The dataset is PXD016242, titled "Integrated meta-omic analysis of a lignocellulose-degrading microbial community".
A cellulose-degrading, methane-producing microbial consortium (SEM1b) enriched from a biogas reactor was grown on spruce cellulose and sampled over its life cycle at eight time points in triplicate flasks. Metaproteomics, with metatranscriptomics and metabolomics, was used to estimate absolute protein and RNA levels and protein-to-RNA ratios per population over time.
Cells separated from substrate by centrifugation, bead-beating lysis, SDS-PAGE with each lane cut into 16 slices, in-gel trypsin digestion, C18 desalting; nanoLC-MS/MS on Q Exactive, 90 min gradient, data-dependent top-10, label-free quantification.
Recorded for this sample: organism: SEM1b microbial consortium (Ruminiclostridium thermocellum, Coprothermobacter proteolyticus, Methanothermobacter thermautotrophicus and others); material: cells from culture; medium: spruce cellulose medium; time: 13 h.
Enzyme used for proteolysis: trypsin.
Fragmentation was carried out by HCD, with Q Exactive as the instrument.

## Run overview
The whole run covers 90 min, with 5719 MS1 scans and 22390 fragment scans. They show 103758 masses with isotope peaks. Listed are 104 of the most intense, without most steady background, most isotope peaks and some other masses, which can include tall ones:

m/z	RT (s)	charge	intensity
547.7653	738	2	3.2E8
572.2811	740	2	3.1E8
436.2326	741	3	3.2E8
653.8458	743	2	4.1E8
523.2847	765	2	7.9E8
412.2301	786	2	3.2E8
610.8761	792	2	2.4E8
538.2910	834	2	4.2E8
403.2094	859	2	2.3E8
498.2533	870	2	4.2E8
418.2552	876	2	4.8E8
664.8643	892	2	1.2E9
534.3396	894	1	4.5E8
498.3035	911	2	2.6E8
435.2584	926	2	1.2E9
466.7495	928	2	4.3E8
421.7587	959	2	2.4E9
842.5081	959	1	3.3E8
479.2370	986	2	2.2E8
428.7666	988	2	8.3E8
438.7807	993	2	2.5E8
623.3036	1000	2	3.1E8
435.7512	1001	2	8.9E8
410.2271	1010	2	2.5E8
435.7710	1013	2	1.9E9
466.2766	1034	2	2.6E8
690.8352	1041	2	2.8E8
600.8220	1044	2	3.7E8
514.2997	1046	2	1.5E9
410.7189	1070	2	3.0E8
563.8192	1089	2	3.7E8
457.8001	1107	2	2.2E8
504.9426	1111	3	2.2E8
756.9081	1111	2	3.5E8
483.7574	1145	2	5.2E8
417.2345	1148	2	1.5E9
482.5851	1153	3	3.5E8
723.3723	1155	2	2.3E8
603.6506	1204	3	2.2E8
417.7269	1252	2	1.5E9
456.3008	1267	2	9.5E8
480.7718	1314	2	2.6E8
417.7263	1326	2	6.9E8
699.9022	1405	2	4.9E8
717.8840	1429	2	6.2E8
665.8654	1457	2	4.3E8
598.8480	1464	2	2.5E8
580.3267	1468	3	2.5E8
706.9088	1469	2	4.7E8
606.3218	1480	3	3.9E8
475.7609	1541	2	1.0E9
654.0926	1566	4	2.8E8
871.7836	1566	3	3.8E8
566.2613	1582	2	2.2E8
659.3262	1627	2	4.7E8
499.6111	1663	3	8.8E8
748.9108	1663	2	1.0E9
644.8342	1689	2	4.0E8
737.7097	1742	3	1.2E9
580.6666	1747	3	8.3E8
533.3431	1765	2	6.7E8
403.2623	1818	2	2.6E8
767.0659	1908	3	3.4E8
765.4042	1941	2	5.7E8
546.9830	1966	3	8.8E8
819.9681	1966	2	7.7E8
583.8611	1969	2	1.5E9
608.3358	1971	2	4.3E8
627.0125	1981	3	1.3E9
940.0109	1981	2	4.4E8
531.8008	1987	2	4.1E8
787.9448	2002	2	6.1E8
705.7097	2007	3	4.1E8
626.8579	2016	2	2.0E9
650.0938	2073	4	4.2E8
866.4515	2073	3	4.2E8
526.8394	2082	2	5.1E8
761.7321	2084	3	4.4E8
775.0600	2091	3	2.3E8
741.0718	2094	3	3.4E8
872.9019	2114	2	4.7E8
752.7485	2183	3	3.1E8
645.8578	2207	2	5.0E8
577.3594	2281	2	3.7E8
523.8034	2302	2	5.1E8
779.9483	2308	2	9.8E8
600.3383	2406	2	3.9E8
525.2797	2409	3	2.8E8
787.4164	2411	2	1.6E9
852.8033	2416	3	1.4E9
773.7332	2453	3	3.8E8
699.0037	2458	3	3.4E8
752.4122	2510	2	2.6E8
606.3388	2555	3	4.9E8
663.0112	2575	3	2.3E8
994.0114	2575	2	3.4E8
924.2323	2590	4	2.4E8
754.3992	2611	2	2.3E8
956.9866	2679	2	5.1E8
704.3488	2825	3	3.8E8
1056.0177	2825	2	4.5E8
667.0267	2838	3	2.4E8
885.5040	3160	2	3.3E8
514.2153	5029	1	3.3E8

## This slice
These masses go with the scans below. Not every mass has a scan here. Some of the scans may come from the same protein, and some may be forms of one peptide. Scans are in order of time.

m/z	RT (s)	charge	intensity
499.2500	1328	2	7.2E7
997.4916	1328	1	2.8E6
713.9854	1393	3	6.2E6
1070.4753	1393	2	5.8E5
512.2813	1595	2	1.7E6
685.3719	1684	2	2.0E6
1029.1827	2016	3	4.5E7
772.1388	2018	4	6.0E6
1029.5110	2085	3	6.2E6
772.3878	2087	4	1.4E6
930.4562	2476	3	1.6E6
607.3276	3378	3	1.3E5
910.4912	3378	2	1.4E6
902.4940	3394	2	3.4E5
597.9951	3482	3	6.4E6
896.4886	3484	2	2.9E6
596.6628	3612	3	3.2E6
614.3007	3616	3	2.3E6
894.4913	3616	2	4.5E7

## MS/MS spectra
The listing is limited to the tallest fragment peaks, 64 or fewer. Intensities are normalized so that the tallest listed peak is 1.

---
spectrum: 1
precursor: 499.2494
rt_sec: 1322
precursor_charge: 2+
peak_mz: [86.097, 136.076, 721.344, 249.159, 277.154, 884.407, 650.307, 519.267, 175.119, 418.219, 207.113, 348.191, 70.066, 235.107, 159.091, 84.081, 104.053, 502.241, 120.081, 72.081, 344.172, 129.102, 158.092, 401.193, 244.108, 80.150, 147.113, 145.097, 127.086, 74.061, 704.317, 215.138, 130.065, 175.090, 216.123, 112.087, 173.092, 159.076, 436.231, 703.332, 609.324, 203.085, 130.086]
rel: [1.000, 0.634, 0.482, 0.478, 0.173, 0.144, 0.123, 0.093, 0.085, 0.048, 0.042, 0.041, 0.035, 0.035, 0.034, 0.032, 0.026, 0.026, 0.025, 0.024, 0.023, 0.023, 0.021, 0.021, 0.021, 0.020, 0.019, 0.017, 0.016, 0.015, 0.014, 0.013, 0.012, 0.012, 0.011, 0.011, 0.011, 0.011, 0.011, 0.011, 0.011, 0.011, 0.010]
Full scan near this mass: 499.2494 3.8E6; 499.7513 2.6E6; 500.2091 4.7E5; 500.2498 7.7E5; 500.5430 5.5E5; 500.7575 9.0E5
Hits: {"IYAMTGWR": "99%"}
From: Aminotransferase (COPRO5265_1194, B5Y9Q5, Coprothermobacter proteolyticus)
Annotated peaks:
* 86.097 = imm(L/I)
* 136.076 = imm(Y)
* 721.344 = y6
* 249.159 = a2
* 277.154 = b2
* 884.407 = y7
* 650.307 = y5
* 519.267 = y4
* 175.119 = y1
* 418.219 = y3
* 207.113 = int YA-CO
* 348.191 = b3
* 235.107 = int YA
* 159.091 = imm(W)
* 104.053 = imm(M)
* 502.241 = y4-NH3
* 344.172 = y2-NH3
* 158.092 = y1-NH3
* 401.193 = y3-NH3
* 244.108 = int GW
* 74.061 = imm(T)
* 704.317 = y6-NH3
* 175.090 = int AM-CO
* 112.087 = imm(R-NH3)
* 159.076 = int TG
* 703.332 = y6-H2O
* 203.085 = int AM

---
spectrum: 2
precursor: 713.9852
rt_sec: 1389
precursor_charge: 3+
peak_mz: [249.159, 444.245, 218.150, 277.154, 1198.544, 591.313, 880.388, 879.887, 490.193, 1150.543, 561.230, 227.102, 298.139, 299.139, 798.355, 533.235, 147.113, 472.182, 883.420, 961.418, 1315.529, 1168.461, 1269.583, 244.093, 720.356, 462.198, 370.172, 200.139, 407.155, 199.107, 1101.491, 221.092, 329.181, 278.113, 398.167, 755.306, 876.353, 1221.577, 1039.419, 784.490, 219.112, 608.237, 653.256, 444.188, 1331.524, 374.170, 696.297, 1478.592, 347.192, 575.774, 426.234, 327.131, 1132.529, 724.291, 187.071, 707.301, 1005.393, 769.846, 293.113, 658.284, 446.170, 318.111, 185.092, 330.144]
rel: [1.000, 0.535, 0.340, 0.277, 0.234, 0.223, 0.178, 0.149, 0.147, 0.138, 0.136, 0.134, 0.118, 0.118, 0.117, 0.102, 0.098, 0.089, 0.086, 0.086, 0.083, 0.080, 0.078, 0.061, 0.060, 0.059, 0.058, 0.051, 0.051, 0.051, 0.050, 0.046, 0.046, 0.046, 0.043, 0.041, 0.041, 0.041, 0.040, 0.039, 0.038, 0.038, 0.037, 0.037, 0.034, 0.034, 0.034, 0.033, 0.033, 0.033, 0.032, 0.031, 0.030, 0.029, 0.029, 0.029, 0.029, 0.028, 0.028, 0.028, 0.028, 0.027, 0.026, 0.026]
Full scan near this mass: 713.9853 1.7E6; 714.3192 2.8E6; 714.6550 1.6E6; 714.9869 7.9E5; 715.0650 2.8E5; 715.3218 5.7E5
Hits: {"IYYNGEMAPSMYEFPEAK": "99%"}
From: Aminotransferase (COPRO5265_1194, B5Y9Q5, Coprothermobacter proteolyticus)
Annotated peaks:
* 249.159 = a2
* 444.245 = y4
* 218.150 = y2
* 277.154 = b2
* 1198.544 = y10
* 591.313 = y5
* 227.102 = int PE
* 298.139 = int PEA
* 299.139 = int YY-CO
* 147.113 = y1
* 883.420 = y7
* 1269.583 = y11
* 720.356 = y6
* 200.139 = y2-H2O
* 199.107 = int PE-CO
* 1101.491 = y9
* 329.181 = y3-H2O
* 278.113 = int YN
* 755.306 = int PSMYEF
* 608.237 = int PSMYE
* 374.170 = int EFP
* 347.192 = y3
* 426.234 = y4-H2O
* 327.131 = int YY
* 187.071 = int GE
* 293.113 = int YE
* 318.111 = int GEM
* 185.092 = int PS

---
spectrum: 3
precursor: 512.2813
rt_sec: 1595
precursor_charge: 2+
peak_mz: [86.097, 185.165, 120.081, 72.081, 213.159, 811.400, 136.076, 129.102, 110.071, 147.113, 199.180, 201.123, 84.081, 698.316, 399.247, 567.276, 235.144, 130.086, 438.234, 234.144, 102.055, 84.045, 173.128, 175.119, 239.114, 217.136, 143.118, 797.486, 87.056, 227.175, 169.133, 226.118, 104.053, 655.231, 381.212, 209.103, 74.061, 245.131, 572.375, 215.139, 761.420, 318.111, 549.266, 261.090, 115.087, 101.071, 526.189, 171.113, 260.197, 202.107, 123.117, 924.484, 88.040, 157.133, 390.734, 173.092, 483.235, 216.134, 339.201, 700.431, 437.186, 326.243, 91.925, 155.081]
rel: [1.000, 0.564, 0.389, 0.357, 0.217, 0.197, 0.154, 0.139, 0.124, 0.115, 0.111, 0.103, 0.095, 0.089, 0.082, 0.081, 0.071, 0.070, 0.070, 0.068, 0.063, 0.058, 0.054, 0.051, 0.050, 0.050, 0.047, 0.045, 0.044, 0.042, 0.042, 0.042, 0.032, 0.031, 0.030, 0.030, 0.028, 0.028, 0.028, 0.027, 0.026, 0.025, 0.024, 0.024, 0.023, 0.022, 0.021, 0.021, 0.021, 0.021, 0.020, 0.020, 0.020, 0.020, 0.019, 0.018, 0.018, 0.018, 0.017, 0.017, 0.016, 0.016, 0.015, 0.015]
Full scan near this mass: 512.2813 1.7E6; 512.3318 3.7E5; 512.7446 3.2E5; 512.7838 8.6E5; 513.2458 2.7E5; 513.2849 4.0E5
Hits: {"VILMEGFSK": "99%"}
From: Aminotransferase (COPRO5265_1194, B5Y9Q5, Coprothermobacter proteolyticus)
Annotated peaks:
* 86.097 = imm(L/I)
* 185.165 = a2
* 120.081 = imm(F)
* 72.081 = imm(V)
* 213.159 = b2
* 811.400 = y7
* 129.102 = y1-H2O
* 147.113 = y1
* 199.180 = int IL-CO
* 84.081 = imm(K-NH3)
* 698.316 = y6
* 567.276 = y5
* 130.086 = y1-NH3
* 438.234 = y4
* 234.144 = y2
* 102.055 = imm(E)
* 84.045 = imm(E-H2O)
* 217.136 = int LM-CO
* 227.175 = int IL
* 104.053 = imm(M)
* 381.212 = y3
* 245.131 = int LM
* 318.111 = int MEG
* 549.266 = y5-H2O
* 261.090 = int ME
* 924.484 = y8
* 216.134 = y2-H2O
* 326.243 = b3

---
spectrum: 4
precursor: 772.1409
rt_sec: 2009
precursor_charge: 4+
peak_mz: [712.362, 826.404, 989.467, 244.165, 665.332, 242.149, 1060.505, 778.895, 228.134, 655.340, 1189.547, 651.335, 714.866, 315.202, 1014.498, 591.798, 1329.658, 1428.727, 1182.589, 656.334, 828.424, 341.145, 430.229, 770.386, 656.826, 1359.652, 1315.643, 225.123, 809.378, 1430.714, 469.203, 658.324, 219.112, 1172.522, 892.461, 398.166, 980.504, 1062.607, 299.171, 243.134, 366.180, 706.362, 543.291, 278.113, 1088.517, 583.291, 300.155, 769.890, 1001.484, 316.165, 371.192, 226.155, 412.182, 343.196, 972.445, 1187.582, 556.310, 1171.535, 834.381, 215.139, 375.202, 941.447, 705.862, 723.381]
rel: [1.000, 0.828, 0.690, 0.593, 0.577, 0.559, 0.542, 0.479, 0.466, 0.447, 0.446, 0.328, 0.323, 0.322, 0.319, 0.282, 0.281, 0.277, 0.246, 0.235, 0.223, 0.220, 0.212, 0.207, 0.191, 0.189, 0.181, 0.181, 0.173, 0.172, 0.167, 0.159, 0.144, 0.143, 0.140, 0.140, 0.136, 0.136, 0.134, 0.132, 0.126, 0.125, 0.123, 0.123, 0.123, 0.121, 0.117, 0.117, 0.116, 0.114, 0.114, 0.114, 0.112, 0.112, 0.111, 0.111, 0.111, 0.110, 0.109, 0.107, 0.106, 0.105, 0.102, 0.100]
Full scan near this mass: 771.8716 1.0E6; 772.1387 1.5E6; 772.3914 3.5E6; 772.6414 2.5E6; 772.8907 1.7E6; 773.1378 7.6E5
Hits: {"LQTNVYSHAPAFVQVAGIEAYNGPQDAPK": "99%"}
From: Aminotransferase (COPRO5265_1194, B5Y9Q5, Coprothermobacter proteolyticus)
Annotated peaks:
* 712.362 = y7
* 826.404 = y8
* 989.467 = y9
* 244.165 = y2
* 665.332 = b12++
* 242.149 = b2
* 1060.505 = y10
* 778.895 = b14++
* 228.134 = int VQ
* 655.340 = y6
* 1189.547 = y11
* 714.866 = b13++
* 315.202 = y3
* 1014.498 = b9
* 591.798 = b11++
* 1329.658 = b12
* 1428.727 = b13
* 1182.589 = b11
* 828.424 = b15++
* 341.145 = int PQD
* 430.229 = y4
* 770.386 = b14-NH3++
* 1359.652 = y13
* 225.123 = b2-NH3
* 809.378 = y8-NH3
* 219.112 = int AF
* 1172.522 = y11-NH3
* 892.461 = b17++
* 398.166 = int GPQD
* 299.171 = int QVA
* 243.134 = int IE
* 706.362 = b13-H2O++ isotope
* 543.291 = int PAFVQ
* 278.113 = int YN
* 300.155 = int GIE
* 769.890 = b14-H2O++
* 316.165 = int PAF
* 371.192 = int AGIE
* 226.155 = y2-H2O
* 412.182 = int PQDA
* 343.196 = b3
* 972.445 = y9-NH3
* 556.310 = b5
* 1171.535 = y11-H2O
* 215.139 = int IE-CO
* 375.202 = int FVQ
* 705.862 = b13-H2O++

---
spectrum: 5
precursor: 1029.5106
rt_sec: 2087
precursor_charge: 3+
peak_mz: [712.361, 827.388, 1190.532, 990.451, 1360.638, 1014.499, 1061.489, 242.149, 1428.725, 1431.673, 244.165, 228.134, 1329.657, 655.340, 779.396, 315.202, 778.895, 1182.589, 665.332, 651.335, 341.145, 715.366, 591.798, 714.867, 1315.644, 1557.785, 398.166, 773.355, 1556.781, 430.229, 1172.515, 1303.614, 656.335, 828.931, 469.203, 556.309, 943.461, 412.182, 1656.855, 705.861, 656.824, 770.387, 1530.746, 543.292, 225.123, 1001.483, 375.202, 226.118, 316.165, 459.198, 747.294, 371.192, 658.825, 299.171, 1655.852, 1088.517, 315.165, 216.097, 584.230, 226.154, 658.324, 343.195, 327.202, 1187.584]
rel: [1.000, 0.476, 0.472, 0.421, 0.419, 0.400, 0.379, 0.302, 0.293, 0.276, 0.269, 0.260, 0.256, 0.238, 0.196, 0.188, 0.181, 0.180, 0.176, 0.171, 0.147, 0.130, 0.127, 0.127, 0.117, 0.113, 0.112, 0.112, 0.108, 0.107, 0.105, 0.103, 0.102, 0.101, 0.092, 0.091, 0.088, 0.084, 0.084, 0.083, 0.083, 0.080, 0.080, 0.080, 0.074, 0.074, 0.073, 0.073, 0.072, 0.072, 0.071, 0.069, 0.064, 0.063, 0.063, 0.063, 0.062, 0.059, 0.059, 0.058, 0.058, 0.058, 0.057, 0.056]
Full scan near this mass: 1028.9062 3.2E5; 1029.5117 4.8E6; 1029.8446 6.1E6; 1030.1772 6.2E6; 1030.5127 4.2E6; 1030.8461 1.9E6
Against scan 4, this peptide measures about 0.98 Da heavier. Shared peaks include that scan's b13, b13++, b14++, y2, y3, y4, y6 and y7. Shifted by that mass: scan 4's y8 to 827.388, y9 to 990.451, y10 to 1061.489, y11 to 1190.532, y13 to 1360.638.
Hits: {"LQTNVYSHAPAFVQVAGIEAYN(deam)GPQDAPK": "99%"}
From: Aminotransferase (COPRO5265_1194, B5Y9Q5, Coprothermobacter proteolyticus)
Annotated peaks:
* 712.361 = y7
* 827.388 = y8
* 1190.532 = y11
* 990.451 = y9
* 1360.638 = y13
* 1014.499 = b9
* 1061.489 = y10
* 242.149 = b2
* 1428.725 = b13
* 1431.673 = y14
* 244.165 = y2
* 228.134 = int VQ
* 1329.657 = b12
* 655.340 = y6
* 779.396 = b14++ isotope
* 315.202 = y3
* 778.895 = b14++
* 1182.589 = b11
* 665.332 = b12++
* 341.145 = int PQD
* 715.366 = b13++ isotope
* 591.798 = b11++
* 714.867 = b13++
* 1315.644 = y25++
* 1557.785 = b14 isotope
* 398.166 = int N(deam)GPQ
* 1556.781 = b14
* 430.229 = y4
* 1172.515 = y11-H2O
* 1303.614 = y12
* 556.309 = b5
* 943.461 = b8
* 412.182 = int PQDA
* 1656.855 = b15 isotope
* 705.861 = b13-H2O++
* 656.824 = b12-NH3++
* 770.387 = b14-NH3++
* 1530.746 = y15
* 543.292 = int PAFVQ
* 225.123 = b2-NH3
* 375.202 = int FVQ
* 226.118 = int PQ
* 316.165 = int PAF
* 459.198 = int YSHA
* 371.192 = int AGIE
* 299.171 = int QVA
* 1655.852 = b15
* 315.165 = int TNV
* 216.097 = int TN
* 226.154 = y2-H2O
* 343.195 = b3
* 327.202 = int VQV

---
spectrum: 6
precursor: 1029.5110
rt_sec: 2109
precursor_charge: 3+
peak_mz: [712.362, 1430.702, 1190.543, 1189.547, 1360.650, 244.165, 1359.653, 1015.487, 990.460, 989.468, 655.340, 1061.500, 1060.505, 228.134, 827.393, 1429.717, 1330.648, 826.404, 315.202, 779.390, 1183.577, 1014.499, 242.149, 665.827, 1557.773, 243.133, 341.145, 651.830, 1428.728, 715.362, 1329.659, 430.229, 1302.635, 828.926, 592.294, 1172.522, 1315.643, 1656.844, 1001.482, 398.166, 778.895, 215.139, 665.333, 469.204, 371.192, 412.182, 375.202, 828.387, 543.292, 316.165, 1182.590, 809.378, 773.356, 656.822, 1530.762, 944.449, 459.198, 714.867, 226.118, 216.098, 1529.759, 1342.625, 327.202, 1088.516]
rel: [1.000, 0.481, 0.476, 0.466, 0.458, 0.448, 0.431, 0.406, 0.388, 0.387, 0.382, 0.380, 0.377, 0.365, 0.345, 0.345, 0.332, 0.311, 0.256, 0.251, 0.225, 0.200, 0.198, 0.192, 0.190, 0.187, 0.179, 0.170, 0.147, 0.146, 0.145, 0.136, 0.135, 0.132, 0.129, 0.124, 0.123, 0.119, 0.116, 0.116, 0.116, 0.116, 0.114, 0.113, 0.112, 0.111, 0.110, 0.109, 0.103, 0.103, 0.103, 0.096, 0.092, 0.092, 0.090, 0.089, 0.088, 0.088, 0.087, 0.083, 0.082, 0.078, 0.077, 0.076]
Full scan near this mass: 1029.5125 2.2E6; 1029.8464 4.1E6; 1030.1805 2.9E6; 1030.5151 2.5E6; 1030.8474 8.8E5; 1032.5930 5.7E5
Hits: {"LQ(deam)TNVYSHAPAFVQVAGIEAYNGPQDAPK": "45%", "LQTN(deam)VYSHAPAFVQVAGIEAYNGPQDAPK": "35%"}
From: Aminotransferase (COPRO5265_1194, B5Y9Q5, Coprothermobacter proteolyticus), if the peptide is right
Annotated peaks, assuming the first:
* 712.362 = y7
* 1430.702 = y14
* 1190.543 = y11 isotope
* 1189.547 = y11
* 1360.650 = y13 isotope
* 244.165 = y2
* 1359.653 = y13
* 1015.487 = b9
* 989.468 = y9
* 655.340 = y6
* 1061.500 = y10 isotope
* 1060.505 = y10
* 228.134 = int VQ
* 1429.717 = b13
* 1330.648 = b12
* 826.404 = y8
* 315.202 = y3
* 779.390 = b14++
* 1183.577 = b11
* 242.149 = int AGI
* 665.827 = b12++
* 1557.773 = b14
* 243.133 = b2
* 341.145 = int PQD
* 651.830 = y12++
* 715.362 = b13++
* 430.229 = y4
* 1302.635 = y12
* 828.926 = b15++
* 592.294 = b11++
* 1172.522 = y11-NH3
* 1656.844 = b15
* 398.166 = int GPQD
* 215.139 = a2
* 371.192 = int AGIE
* 412.182 = int PQDA
* 375.202 = int FVQ
* 543.292 = int PAFVQ
* 316.165 = int PAF
* 809.378 = y8-NH3
* 656.822 = b12-H2O++
* 1530.762 = y15 isotope
* 944.449 = b8
* 459.198 = int YSHA
* 226.118 = int PQ
* 216.098 = int TN
* 1529.759 = y15
* 1342.625 = y13-NH3
* 327.202 = int VQV

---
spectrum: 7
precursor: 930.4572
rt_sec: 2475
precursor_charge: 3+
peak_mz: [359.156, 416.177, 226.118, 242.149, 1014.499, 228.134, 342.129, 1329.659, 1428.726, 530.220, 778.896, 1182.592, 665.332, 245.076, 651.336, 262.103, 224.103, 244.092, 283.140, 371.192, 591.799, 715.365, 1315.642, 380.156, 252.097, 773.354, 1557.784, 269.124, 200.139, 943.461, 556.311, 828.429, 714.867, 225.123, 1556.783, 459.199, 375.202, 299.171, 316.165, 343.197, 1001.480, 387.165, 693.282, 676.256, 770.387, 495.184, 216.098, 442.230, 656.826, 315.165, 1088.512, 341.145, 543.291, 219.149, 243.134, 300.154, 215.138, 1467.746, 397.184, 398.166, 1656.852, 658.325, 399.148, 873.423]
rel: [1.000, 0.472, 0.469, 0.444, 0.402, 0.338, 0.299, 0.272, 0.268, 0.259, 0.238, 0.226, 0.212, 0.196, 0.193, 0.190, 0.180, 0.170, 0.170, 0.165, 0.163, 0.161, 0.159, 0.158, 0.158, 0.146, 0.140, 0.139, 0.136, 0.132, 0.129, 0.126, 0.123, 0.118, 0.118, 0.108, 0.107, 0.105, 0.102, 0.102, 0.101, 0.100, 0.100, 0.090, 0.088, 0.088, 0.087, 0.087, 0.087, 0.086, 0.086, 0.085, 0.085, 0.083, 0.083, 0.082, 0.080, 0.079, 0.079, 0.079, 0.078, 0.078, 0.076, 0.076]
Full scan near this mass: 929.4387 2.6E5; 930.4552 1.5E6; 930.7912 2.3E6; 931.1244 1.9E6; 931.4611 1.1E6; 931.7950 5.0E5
Relative to scan 4, the neutral mass is about 296.18 Da lighter. Recurring here: that scan's b11, b11++, b12, b12++, b13, b13++, b14++ and b15++. Shifted by that mass: scan 4's y6 to 359.156 (y3 here), y7 to 416.177 (y4 here), y8 to 530.220 (y5 here), y9 to 693.282 (y6 here).
Hits: {"LQTNVYSHAPAFVQVAGIEAYNGPQD": "99%"}
From: Aminotransferase (COPRO5265_1194, B5Y9Q5, Coprothermobacter proteolyticus)
Annotated peaks:
* 359.156 = y3
* 416.177 = y4
* 226.118 = int PQ
* 242.149 = b2
* 1014.499 = b9
* 228.134 = int VQ
* 342.129 = y3-NH3
* 1329.659 = b12
* 1428.726 = b13
* 530.220 = y5
* 778.896 = b14++
* 1182.592 = b11
* 665.332 = b12++
* 245.076 = y2-NH3
* 262.103 = y2
* 244.092 = y2-H2O
* 283.140 = int GPQ
* 371.192 = int AGIE
* 591.799 = b11++
* 715.365 = b13++ isotope
* 1557.784 = b14 isotope
* 269.124 = int NGP
* 200.139 = int VQ-CO
* 943.461 = b8
* 556.311 = b5
* 828.429 = b15++
* 714.867 = b13++
* 225.123 = b2-NH3
* 1556.783 = b14
* 459.199 = int YSHA
* 375.202 = int FVQ
* 299.171 = int QVA
* 316.165 = int PAF
* 343.197 = b3
* 693.282 = y6
* 676.256 = y6-NH3
* 770.387 = b14-NH3++
* 216.098 = int TN
* 315.165 = int TNV
* 341.145 = y3-H2O
* 543.291 = int PAFVQ
* 243.134 = int IE
* 300.154 = int GIE
* 215.138 = int IE-CO
* 397.184 = int NGPQ
* 398.166 = y4-H2O
* 399.148 = y4-NH3

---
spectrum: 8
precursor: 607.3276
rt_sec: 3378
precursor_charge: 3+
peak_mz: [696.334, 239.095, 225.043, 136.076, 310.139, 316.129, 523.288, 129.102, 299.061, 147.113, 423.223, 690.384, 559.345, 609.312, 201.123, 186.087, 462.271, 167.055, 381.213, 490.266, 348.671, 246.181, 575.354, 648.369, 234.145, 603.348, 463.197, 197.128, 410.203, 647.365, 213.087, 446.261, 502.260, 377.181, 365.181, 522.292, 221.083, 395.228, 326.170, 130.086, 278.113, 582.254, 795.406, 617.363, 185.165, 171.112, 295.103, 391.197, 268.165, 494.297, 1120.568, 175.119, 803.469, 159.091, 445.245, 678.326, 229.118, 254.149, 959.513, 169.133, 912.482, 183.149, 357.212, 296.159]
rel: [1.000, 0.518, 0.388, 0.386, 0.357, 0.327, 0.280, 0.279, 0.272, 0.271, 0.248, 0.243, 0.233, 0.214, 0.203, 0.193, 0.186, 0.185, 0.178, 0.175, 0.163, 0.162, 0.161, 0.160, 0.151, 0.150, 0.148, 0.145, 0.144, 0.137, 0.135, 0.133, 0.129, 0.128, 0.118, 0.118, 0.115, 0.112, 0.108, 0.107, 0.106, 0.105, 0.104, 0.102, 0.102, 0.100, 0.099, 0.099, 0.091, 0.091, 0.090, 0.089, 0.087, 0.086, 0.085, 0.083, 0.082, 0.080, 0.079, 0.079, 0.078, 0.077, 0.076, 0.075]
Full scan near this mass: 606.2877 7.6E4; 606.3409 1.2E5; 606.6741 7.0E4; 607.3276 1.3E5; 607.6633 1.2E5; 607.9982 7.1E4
Hits: {"LGYGVLPPDLVPW(diox)FSK": "90%"}
From: Aminotransferase (COPRO5265_1194, B5Y9Q5, Coprothermobacter proteolyticus)
Annotated peaks:
* 696.334 = y5
* 136.076 = imm(Y)
* 310.139 = int PPD
* 129.102 = y1-H2O
* 147.113 = y1
* 423.223 = int LPPD
* 609.312 = y10++
* 462.271 = a5
* 381.213 = y3
* 490.266 = b5
* 348.671 = y5++
* 575.354 = a6
* 234.145 = y2
* 603.348 = b6
* 463.197 = int PW(diox)F
* 377.181 = int GYGV
* 522.292 = int PPDLV
* 326.170 = int PDL
* 130.086 = y1-NH3
* 278.113 = int GYG
* 582.254 = y4-NH3
* 795.406 = y6
* 171.112 = b2
* 391.197 = b4
* 1120.568 = y9
* 159.091 = imm(W)
* 678.326 = y5-H2O
* 912.482 = b9

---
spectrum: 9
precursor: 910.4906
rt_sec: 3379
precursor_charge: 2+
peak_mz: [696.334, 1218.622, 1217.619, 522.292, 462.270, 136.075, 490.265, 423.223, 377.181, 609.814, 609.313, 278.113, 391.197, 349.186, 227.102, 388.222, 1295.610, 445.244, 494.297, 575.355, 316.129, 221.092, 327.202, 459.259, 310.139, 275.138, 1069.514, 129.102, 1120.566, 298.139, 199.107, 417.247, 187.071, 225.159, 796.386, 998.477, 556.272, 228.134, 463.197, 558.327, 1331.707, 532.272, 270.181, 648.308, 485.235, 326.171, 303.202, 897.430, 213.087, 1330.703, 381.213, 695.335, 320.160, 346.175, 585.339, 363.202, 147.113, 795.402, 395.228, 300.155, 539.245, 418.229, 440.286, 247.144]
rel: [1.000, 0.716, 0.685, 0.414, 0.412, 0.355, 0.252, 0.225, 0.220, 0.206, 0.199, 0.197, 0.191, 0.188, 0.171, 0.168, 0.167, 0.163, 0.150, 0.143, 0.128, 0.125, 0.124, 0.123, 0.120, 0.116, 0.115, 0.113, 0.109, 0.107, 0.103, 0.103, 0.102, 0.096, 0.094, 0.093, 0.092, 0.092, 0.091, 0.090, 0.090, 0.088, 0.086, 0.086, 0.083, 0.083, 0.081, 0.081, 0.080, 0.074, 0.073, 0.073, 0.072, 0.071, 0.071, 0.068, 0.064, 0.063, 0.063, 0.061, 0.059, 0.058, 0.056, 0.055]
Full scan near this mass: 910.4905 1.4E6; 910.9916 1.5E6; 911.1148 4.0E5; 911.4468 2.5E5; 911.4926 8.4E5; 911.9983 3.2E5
The same neutral mass as scan 8, in a different charge state and at about the same time. Recurring here: scan 8's b4, b5, y1, y3, y5, y6, y9 and y10++.
Hits: {"LGYGVLPPDLVPW(diox)FSK": "85%"}
From: Aminotransferase (COPRO5265_1194, B5Y9Q5, Coprothermobacter proteolyticus)
Annotated peaks:
* 696.334 = y5
* 1218.622 = y10 isotope
* 1217.619 = y10
* 522.292 = int PPDLV
* 462.270 = a5
* 136.075 = imm(Y)
* 490.265 = b5
* 423.223 = int LPPD
* 377.181 = int GYGV
* 609.814 = y10++ isotope
* 609.313 = y10++
* 278.113 = int GYG
* 391.197 = b4
* 310.139 = int PPD
* 129.102 = y1-H2O
* 1120.566 = y9
* 463.197 = int PW(diox)F
* 1331.707 = y11 isotope
* 270.181 = int GVL
* 326.171 = int PDL
* 1330.703 = y11
* 381.213 = y3
* 320.160 = int YGV
* 585.339 = b6-H2O
* 363.202 = y3-H2O
* 147.113 = y1
* 795.402 = y6

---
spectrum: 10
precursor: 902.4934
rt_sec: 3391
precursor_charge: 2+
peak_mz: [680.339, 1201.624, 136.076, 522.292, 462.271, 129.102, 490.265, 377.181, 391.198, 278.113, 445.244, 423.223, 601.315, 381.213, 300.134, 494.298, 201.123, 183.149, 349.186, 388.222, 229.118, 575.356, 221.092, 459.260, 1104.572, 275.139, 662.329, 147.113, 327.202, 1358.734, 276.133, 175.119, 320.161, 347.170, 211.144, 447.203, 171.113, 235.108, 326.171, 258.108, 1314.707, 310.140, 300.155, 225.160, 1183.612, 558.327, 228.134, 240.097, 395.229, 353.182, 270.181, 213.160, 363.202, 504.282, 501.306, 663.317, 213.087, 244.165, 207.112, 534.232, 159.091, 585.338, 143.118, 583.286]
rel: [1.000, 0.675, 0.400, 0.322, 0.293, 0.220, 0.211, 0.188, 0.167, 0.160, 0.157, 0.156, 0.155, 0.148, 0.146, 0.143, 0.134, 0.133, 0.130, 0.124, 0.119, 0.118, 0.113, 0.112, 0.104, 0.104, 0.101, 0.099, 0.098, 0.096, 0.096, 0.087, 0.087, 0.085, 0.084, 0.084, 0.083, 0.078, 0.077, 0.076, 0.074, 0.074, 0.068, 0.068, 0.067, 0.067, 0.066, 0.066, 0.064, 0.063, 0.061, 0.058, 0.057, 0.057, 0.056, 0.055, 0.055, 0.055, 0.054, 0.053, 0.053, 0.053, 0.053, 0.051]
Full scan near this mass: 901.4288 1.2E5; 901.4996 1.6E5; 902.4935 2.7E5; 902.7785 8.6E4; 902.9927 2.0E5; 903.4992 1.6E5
Compared with scan 8, this peptide measures about 15.99 Da lighter. Shared peaks include that scan's b2, b4, b5, y1 and y3. Shifted by that mass, divided by the ion's charge: that scan's y5 to 680.339, y9 to 1104.572, y10++ to 601.315.
Hits: {"LGYGVLPPDLVPW(ox)FSK": "75%"}
From: Aminotransferase (COPRO5265_1194, B5Y9Q5, Coprothermobacter proteolyticus), if the peptide is right
Annotated peaks:
* 680.339 = y5
* 1201.624 = y10
* 136.076 = imm(Y)
* 522.292 = int PPDLV
* 462.271 = a5
* 129.102 = y1-H2O
* 490.265 = b5
* 377.181 = int GYGV
* 391.198 = b4
* 278.113 = int GYG
* 423.223 = int LPPD
* 601.315 = y10++
* 381.213 = y3
* 300.134 = int PW(ox)
* 201.123 = int DL-CO
* 183.149 = int LP-CO
* 229.118 = int DL
* 221.092 = int GY
* 1104.572 = y9
* 662.329 = y5-H2O
* 147.113 = y1
* 320.161 = int YGV
* 211.144 = int LP
* 447.203 = int PW(ox)F
* 171.113 = b2
* 235.108 = int FS
* 326.171 = int PDL
* 1314.707 = y11
* 310.140 = int PPD
* 1183.612 = y10-H2O
* 270.181 = int GVL
* 213.160 = int VL
* 363.202 = y3-H2O
* 663.317 = y5-NH3
* 213.087 = int PD
* 207.112 = int FS-CO
* 534.232 = int PW(ox)FS
* 159.091 = imm(W)
* 585.338 = b6-H2O
* 143.118 = a2
* 583.286 = y4

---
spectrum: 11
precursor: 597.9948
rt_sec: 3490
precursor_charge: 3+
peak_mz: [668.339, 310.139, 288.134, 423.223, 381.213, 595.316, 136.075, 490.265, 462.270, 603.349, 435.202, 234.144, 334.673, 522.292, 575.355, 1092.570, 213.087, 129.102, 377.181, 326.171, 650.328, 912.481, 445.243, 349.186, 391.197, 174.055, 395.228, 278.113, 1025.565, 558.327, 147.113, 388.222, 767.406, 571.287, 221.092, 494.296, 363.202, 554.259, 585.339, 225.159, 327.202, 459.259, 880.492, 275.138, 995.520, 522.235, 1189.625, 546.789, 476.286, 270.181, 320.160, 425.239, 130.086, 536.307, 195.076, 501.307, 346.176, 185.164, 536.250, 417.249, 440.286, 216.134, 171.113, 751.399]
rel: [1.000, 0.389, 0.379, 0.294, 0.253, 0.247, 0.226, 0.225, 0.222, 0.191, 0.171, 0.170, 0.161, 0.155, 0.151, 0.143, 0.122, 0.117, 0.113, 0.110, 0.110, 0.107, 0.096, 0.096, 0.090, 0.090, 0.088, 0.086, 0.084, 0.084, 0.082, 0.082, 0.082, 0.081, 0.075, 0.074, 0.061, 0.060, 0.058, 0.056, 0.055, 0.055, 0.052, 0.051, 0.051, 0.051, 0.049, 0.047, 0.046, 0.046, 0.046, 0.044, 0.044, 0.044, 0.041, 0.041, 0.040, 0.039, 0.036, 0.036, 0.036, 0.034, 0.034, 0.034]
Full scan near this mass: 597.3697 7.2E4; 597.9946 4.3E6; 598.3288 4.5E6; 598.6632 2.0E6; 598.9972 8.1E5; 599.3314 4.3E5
Relative to scan 8, the neutral mass is about 28.00 Da lighter. Shared peaks include scan 8's b2, b4, b5, b6, b9, y1, y2 and y3. Shifted by that mass, divided by the ion's charge: scan 8's y5 to 668.339, y5++ to 334.673, y6 to 767.406, y9 to 1092.570, y10++ to 595.316.
Hits: {"LGYGVLPPDLVPW(kyn)FSK": "90%"}
From: Aminotransferase (COPRO5265_1194, B5Y9Q5, Coprothermobacter proteolyticus)
Annotated peaks:
* 668.339 = y5
* 310.139 = int PPD
* 288.134 = int PW(kyn)
* 423.223 = int LPPD
* 381.213 = y3
* 595.316 = y10++
* 136.075 = imm(Y)
* 490.265 = b5
* 462.270 = a5
* 603.349 = b6
* 435.202 = int PW(kyn)F
* 234.144 = y2
* 334.673 = y5++
* 522.292 = int PPDLV
* 575.355 = a6
* 1092.570 = y9
* 213.087 = int PD
* 129.102 = y1-H2O
* 377.181 = int GYGV
* 326.171 = int PDL
* 650.328 = y5-H2O
* 912.481 = b9
* 391.197 = b4
* 278.113 = int GYG
* 1025.565 = b10
* 147.113 = y1
* 767.406 = y6
* 571.287 = y4
* 221.092 = int GY
* 363.202 = y3-H2O
* 554.259 = y4-NH3
* 585.339 = b6-H2O
* 880.492 = y7
* 995.520 = y8
* 522.235 = int PW(kyn)FS
* 1189.625 = y10
* 546.789 = y9++
* 270.181 = int GVL
* 320.160 = int YGV
* 425.239 = int PDLV
* 130.086 = y1-NH3
* 216.134 = y2-H2O
* 171.113 = b2

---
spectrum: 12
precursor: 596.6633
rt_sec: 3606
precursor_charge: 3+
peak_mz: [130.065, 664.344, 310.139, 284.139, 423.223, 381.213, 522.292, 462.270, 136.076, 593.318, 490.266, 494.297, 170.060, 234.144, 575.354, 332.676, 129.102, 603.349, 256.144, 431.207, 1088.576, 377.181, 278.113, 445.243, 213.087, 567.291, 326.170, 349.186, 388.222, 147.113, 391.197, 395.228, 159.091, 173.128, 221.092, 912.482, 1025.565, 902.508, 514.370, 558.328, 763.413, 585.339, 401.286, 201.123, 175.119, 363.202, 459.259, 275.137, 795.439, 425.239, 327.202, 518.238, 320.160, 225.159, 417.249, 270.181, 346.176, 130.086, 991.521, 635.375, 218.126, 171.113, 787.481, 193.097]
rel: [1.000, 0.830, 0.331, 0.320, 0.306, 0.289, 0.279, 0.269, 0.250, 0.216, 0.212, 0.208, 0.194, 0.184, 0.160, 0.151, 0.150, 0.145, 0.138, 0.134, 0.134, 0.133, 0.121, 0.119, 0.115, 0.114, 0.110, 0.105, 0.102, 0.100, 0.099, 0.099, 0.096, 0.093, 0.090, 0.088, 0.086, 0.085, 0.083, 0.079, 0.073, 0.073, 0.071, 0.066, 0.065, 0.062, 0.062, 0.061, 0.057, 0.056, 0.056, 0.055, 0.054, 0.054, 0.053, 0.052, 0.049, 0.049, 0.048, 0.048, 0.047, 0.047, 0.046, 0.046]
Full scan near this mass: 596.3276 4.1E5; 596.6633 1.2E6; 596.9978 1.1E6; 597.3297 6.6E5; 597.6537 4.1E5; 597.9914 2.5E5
Relative to scan 11, this peptide measures about 3.99 Da lighter. Shared peaks include scan 11's b4, b5, b6, b9, b10, y1, y2 and y3. Moved by the same mass, divided by the ion's charge: that scan's y4 to 567.291, y5 to 664.344, y5++ to 332.676, y6 to 763.413, y8 to 991.521.
Hits: {"LGYGVLPPDLVPWFSK": "99%"}
From: Aminotransferase (COPRO5265_1194, B5Y9Q5, Coprothermobacter proteolyticus)
Annotated peaks:
* 664.344 = y5
* 310.139 = int PPD
* 423.223 = int LPPD
* 381.213 = y3
* 522.292 = int PPDLV
* 462.270 = a5
* 136.076 = imm(Y)
* 593.318 = y10++
* 490.266 = b5
* 234.144 = y2
* 575.354 = a6
* 332.676 = y5++
* 129.102 = y1-H2O
* 603.349 = b6
* 431.207 = int PWF
* 1088.576 = y9
* 377.181 = int GYGV
* 278.113 = int GYG
* 567.291 = y4
* 326.170 = int PDL
* 147.113 = y1
* 391.197 = b4
* 159.091 = imm(W)
* 912.482 = b9
* 1025.565 = b10
* 763.413 = y6
* 585.339 = b6-H2O
* 363.202 = y3-H2O
* 425.239 = int PDLV
* 518.238 = int PWFS
* 320.160 = int YGV
* 270.181 = int GVL
* 130.086 = y1-NH3
* 991.521 = y8
* 171.113 = b2

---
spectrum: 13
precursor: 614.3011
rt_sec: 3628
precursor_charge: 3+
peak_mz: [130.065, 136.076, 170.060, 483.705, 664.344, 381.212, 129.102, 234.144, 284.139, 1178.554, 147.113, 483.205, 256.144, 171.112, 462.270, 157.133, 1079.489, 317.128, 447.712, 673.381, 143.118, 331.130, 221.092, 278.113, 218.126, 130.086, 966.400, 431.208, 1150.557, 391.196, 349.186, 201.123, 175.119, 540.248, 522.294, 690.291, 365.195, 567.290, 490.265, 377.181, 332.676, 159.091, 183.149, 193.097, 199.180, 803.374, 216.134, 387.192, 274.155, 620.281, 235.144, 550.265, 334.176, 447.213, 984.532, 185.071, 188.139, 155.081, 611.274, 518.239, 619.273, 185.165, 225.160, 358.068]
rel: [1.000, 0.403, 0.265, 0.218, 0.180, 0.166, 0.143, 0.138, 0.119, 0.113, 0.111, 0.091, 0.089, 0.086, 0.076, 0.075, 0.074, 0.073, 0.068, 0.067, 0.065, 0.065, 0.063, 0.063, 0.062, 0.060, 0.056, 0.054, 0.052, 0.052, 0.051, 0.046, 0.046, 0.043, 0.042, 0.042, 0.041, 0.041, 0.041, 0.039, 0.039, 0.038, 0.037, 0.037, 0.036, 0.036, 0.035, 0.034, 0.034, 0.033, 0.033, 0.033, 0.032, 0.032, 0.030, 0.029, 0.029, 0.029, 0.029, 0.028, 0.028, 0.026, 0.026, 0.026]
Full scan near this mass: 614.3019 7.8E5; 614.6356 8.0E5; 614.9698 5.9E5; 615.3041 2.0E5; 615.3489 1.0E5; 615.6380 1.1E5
Relative to scan 12, the neutral mass is about 52.91 Da heavier. The peaks in common include scan 12's b4, b5, y1, y2, y3, y4, y5 and y5++.
Hits: {"LGYGVLPPDLVPWFSK with an iron(III) ion in place of three protons (+52.911 Da) (unlocalised)": "90%"}
From: Aminotransferase (COPRO5265_1194, B5Y9Q5, Coprothermobacter proteolyticus)
Annotated peaks:
* 136.076 = imm(Y)
* 664.344 = y5
* 381.212 = y3
* 129.102 = y1-H2O
* 234.144 = y2
* 147.113 = y1
* 171.112 = b2
* 462.270 = a5
* 143.118 = a2
* 278.113 = int GYG
* 130.086 = y1-NH3
* 431.208 = int PWF
* 391.196 = b4
* 567.290 = y4
* 490.265 = b5
* 377.181 = int GYGV
* 332.676 = y5++
* 159.091 = imm(W)
* 216.134 = y2-H2O
* 550.265 = y4-NH3
* 334.176 = b3
* 518.239 = int PWFS

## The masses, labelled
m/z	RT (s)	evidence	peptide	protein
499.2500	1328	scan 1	IYAMTGWR	Aminotransferase (B5Y9Q5)
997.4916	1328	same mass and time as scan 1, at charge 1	IYAMTGWR	Aminotransferase (B5Y9Q5)
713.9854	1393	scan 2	IYYNGEMAPSMYEFPEAK	Aminotransferase (B5Y9Q5)
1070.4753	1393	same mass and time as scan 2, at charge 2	IYYNGEMAPSMYEFPEAK	Aminotransferase (B5Y9Q5)
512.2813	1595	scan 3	VILMEGFSK	Aminotransferase (B5Y9Q5)
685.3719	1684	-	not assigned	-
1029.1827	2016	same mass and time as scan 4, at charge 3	LQTNVYSHAPAFVQVAGIEAYNGPQDAPK	Aminotransferase (B5Y9Q5)
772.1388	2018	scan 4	LQTNVYSHAPAFVQVAGIEAYNGPQDAPK	Aminotransferase (B5Y9Q5)
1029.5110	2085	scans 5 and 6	LQTNVYSHAPAFVQVAGIEAYN(deam)GPQDAPK	Aminotransferase (B5Y9Q5)
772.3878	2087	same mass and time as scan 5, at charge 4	LQTNVYSHAPAFVQVAGIEAYN(deam)GPQDAPK	Aminotransferase (B5Y9Q5)
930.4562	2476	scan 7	LQTNVYSHAPAFVQVAGIEAYNGPQD	Aminotransferase (B5Y9Q5)
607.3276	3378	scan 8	LGYGVLPPDLVPW(diox)FSK	Aminotransferase (B5Y9Q5)
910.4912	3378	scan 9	LGYGVLPPDLVPW(diox)FSK	Aminotransferase (B5Y9Q5)
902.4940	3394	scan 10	LGYGVLPPDLVPW(ox)FSK (uncertain)	Aminotransferase (B5Y9Q5), if the peptide is right
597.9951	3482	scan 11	LGYGVLPPDLVPW(kyn)FSK	Aminotransferase (B5Y9Q5)
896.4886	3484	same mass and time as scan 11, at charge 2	LGYGVLPPDLVPW(kyn)FSK	Aminotransferase (B5Y9Q5)
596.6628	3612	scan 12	LGYGVLPPDLVPWFSK	Aminotransferase (B5Y9Q5)
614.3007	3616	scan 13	LGYGVLPPDLVPWFSK with an iron(III) ion in place of three protons (+52.911 Da) (unlocalised)	Aminotransferase (B5Y9Q5)
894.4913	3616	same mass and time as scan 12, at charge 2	LGYGVLPPDLVPWFSK	Aminotransferase (B5Y9Q5)

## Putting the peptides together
- Scans 1, 2, 3, 4, 5, 7, 8, 9, 11, 12 and 13: 6 peptides of Aminotransferase (COPRO5265_1194, B5Y9Q5, Coprothermobacter proteolyticus). These scans cover residues 209-226 and 229-290 of its 391 residues. Scans 6 and 10 may belong here too.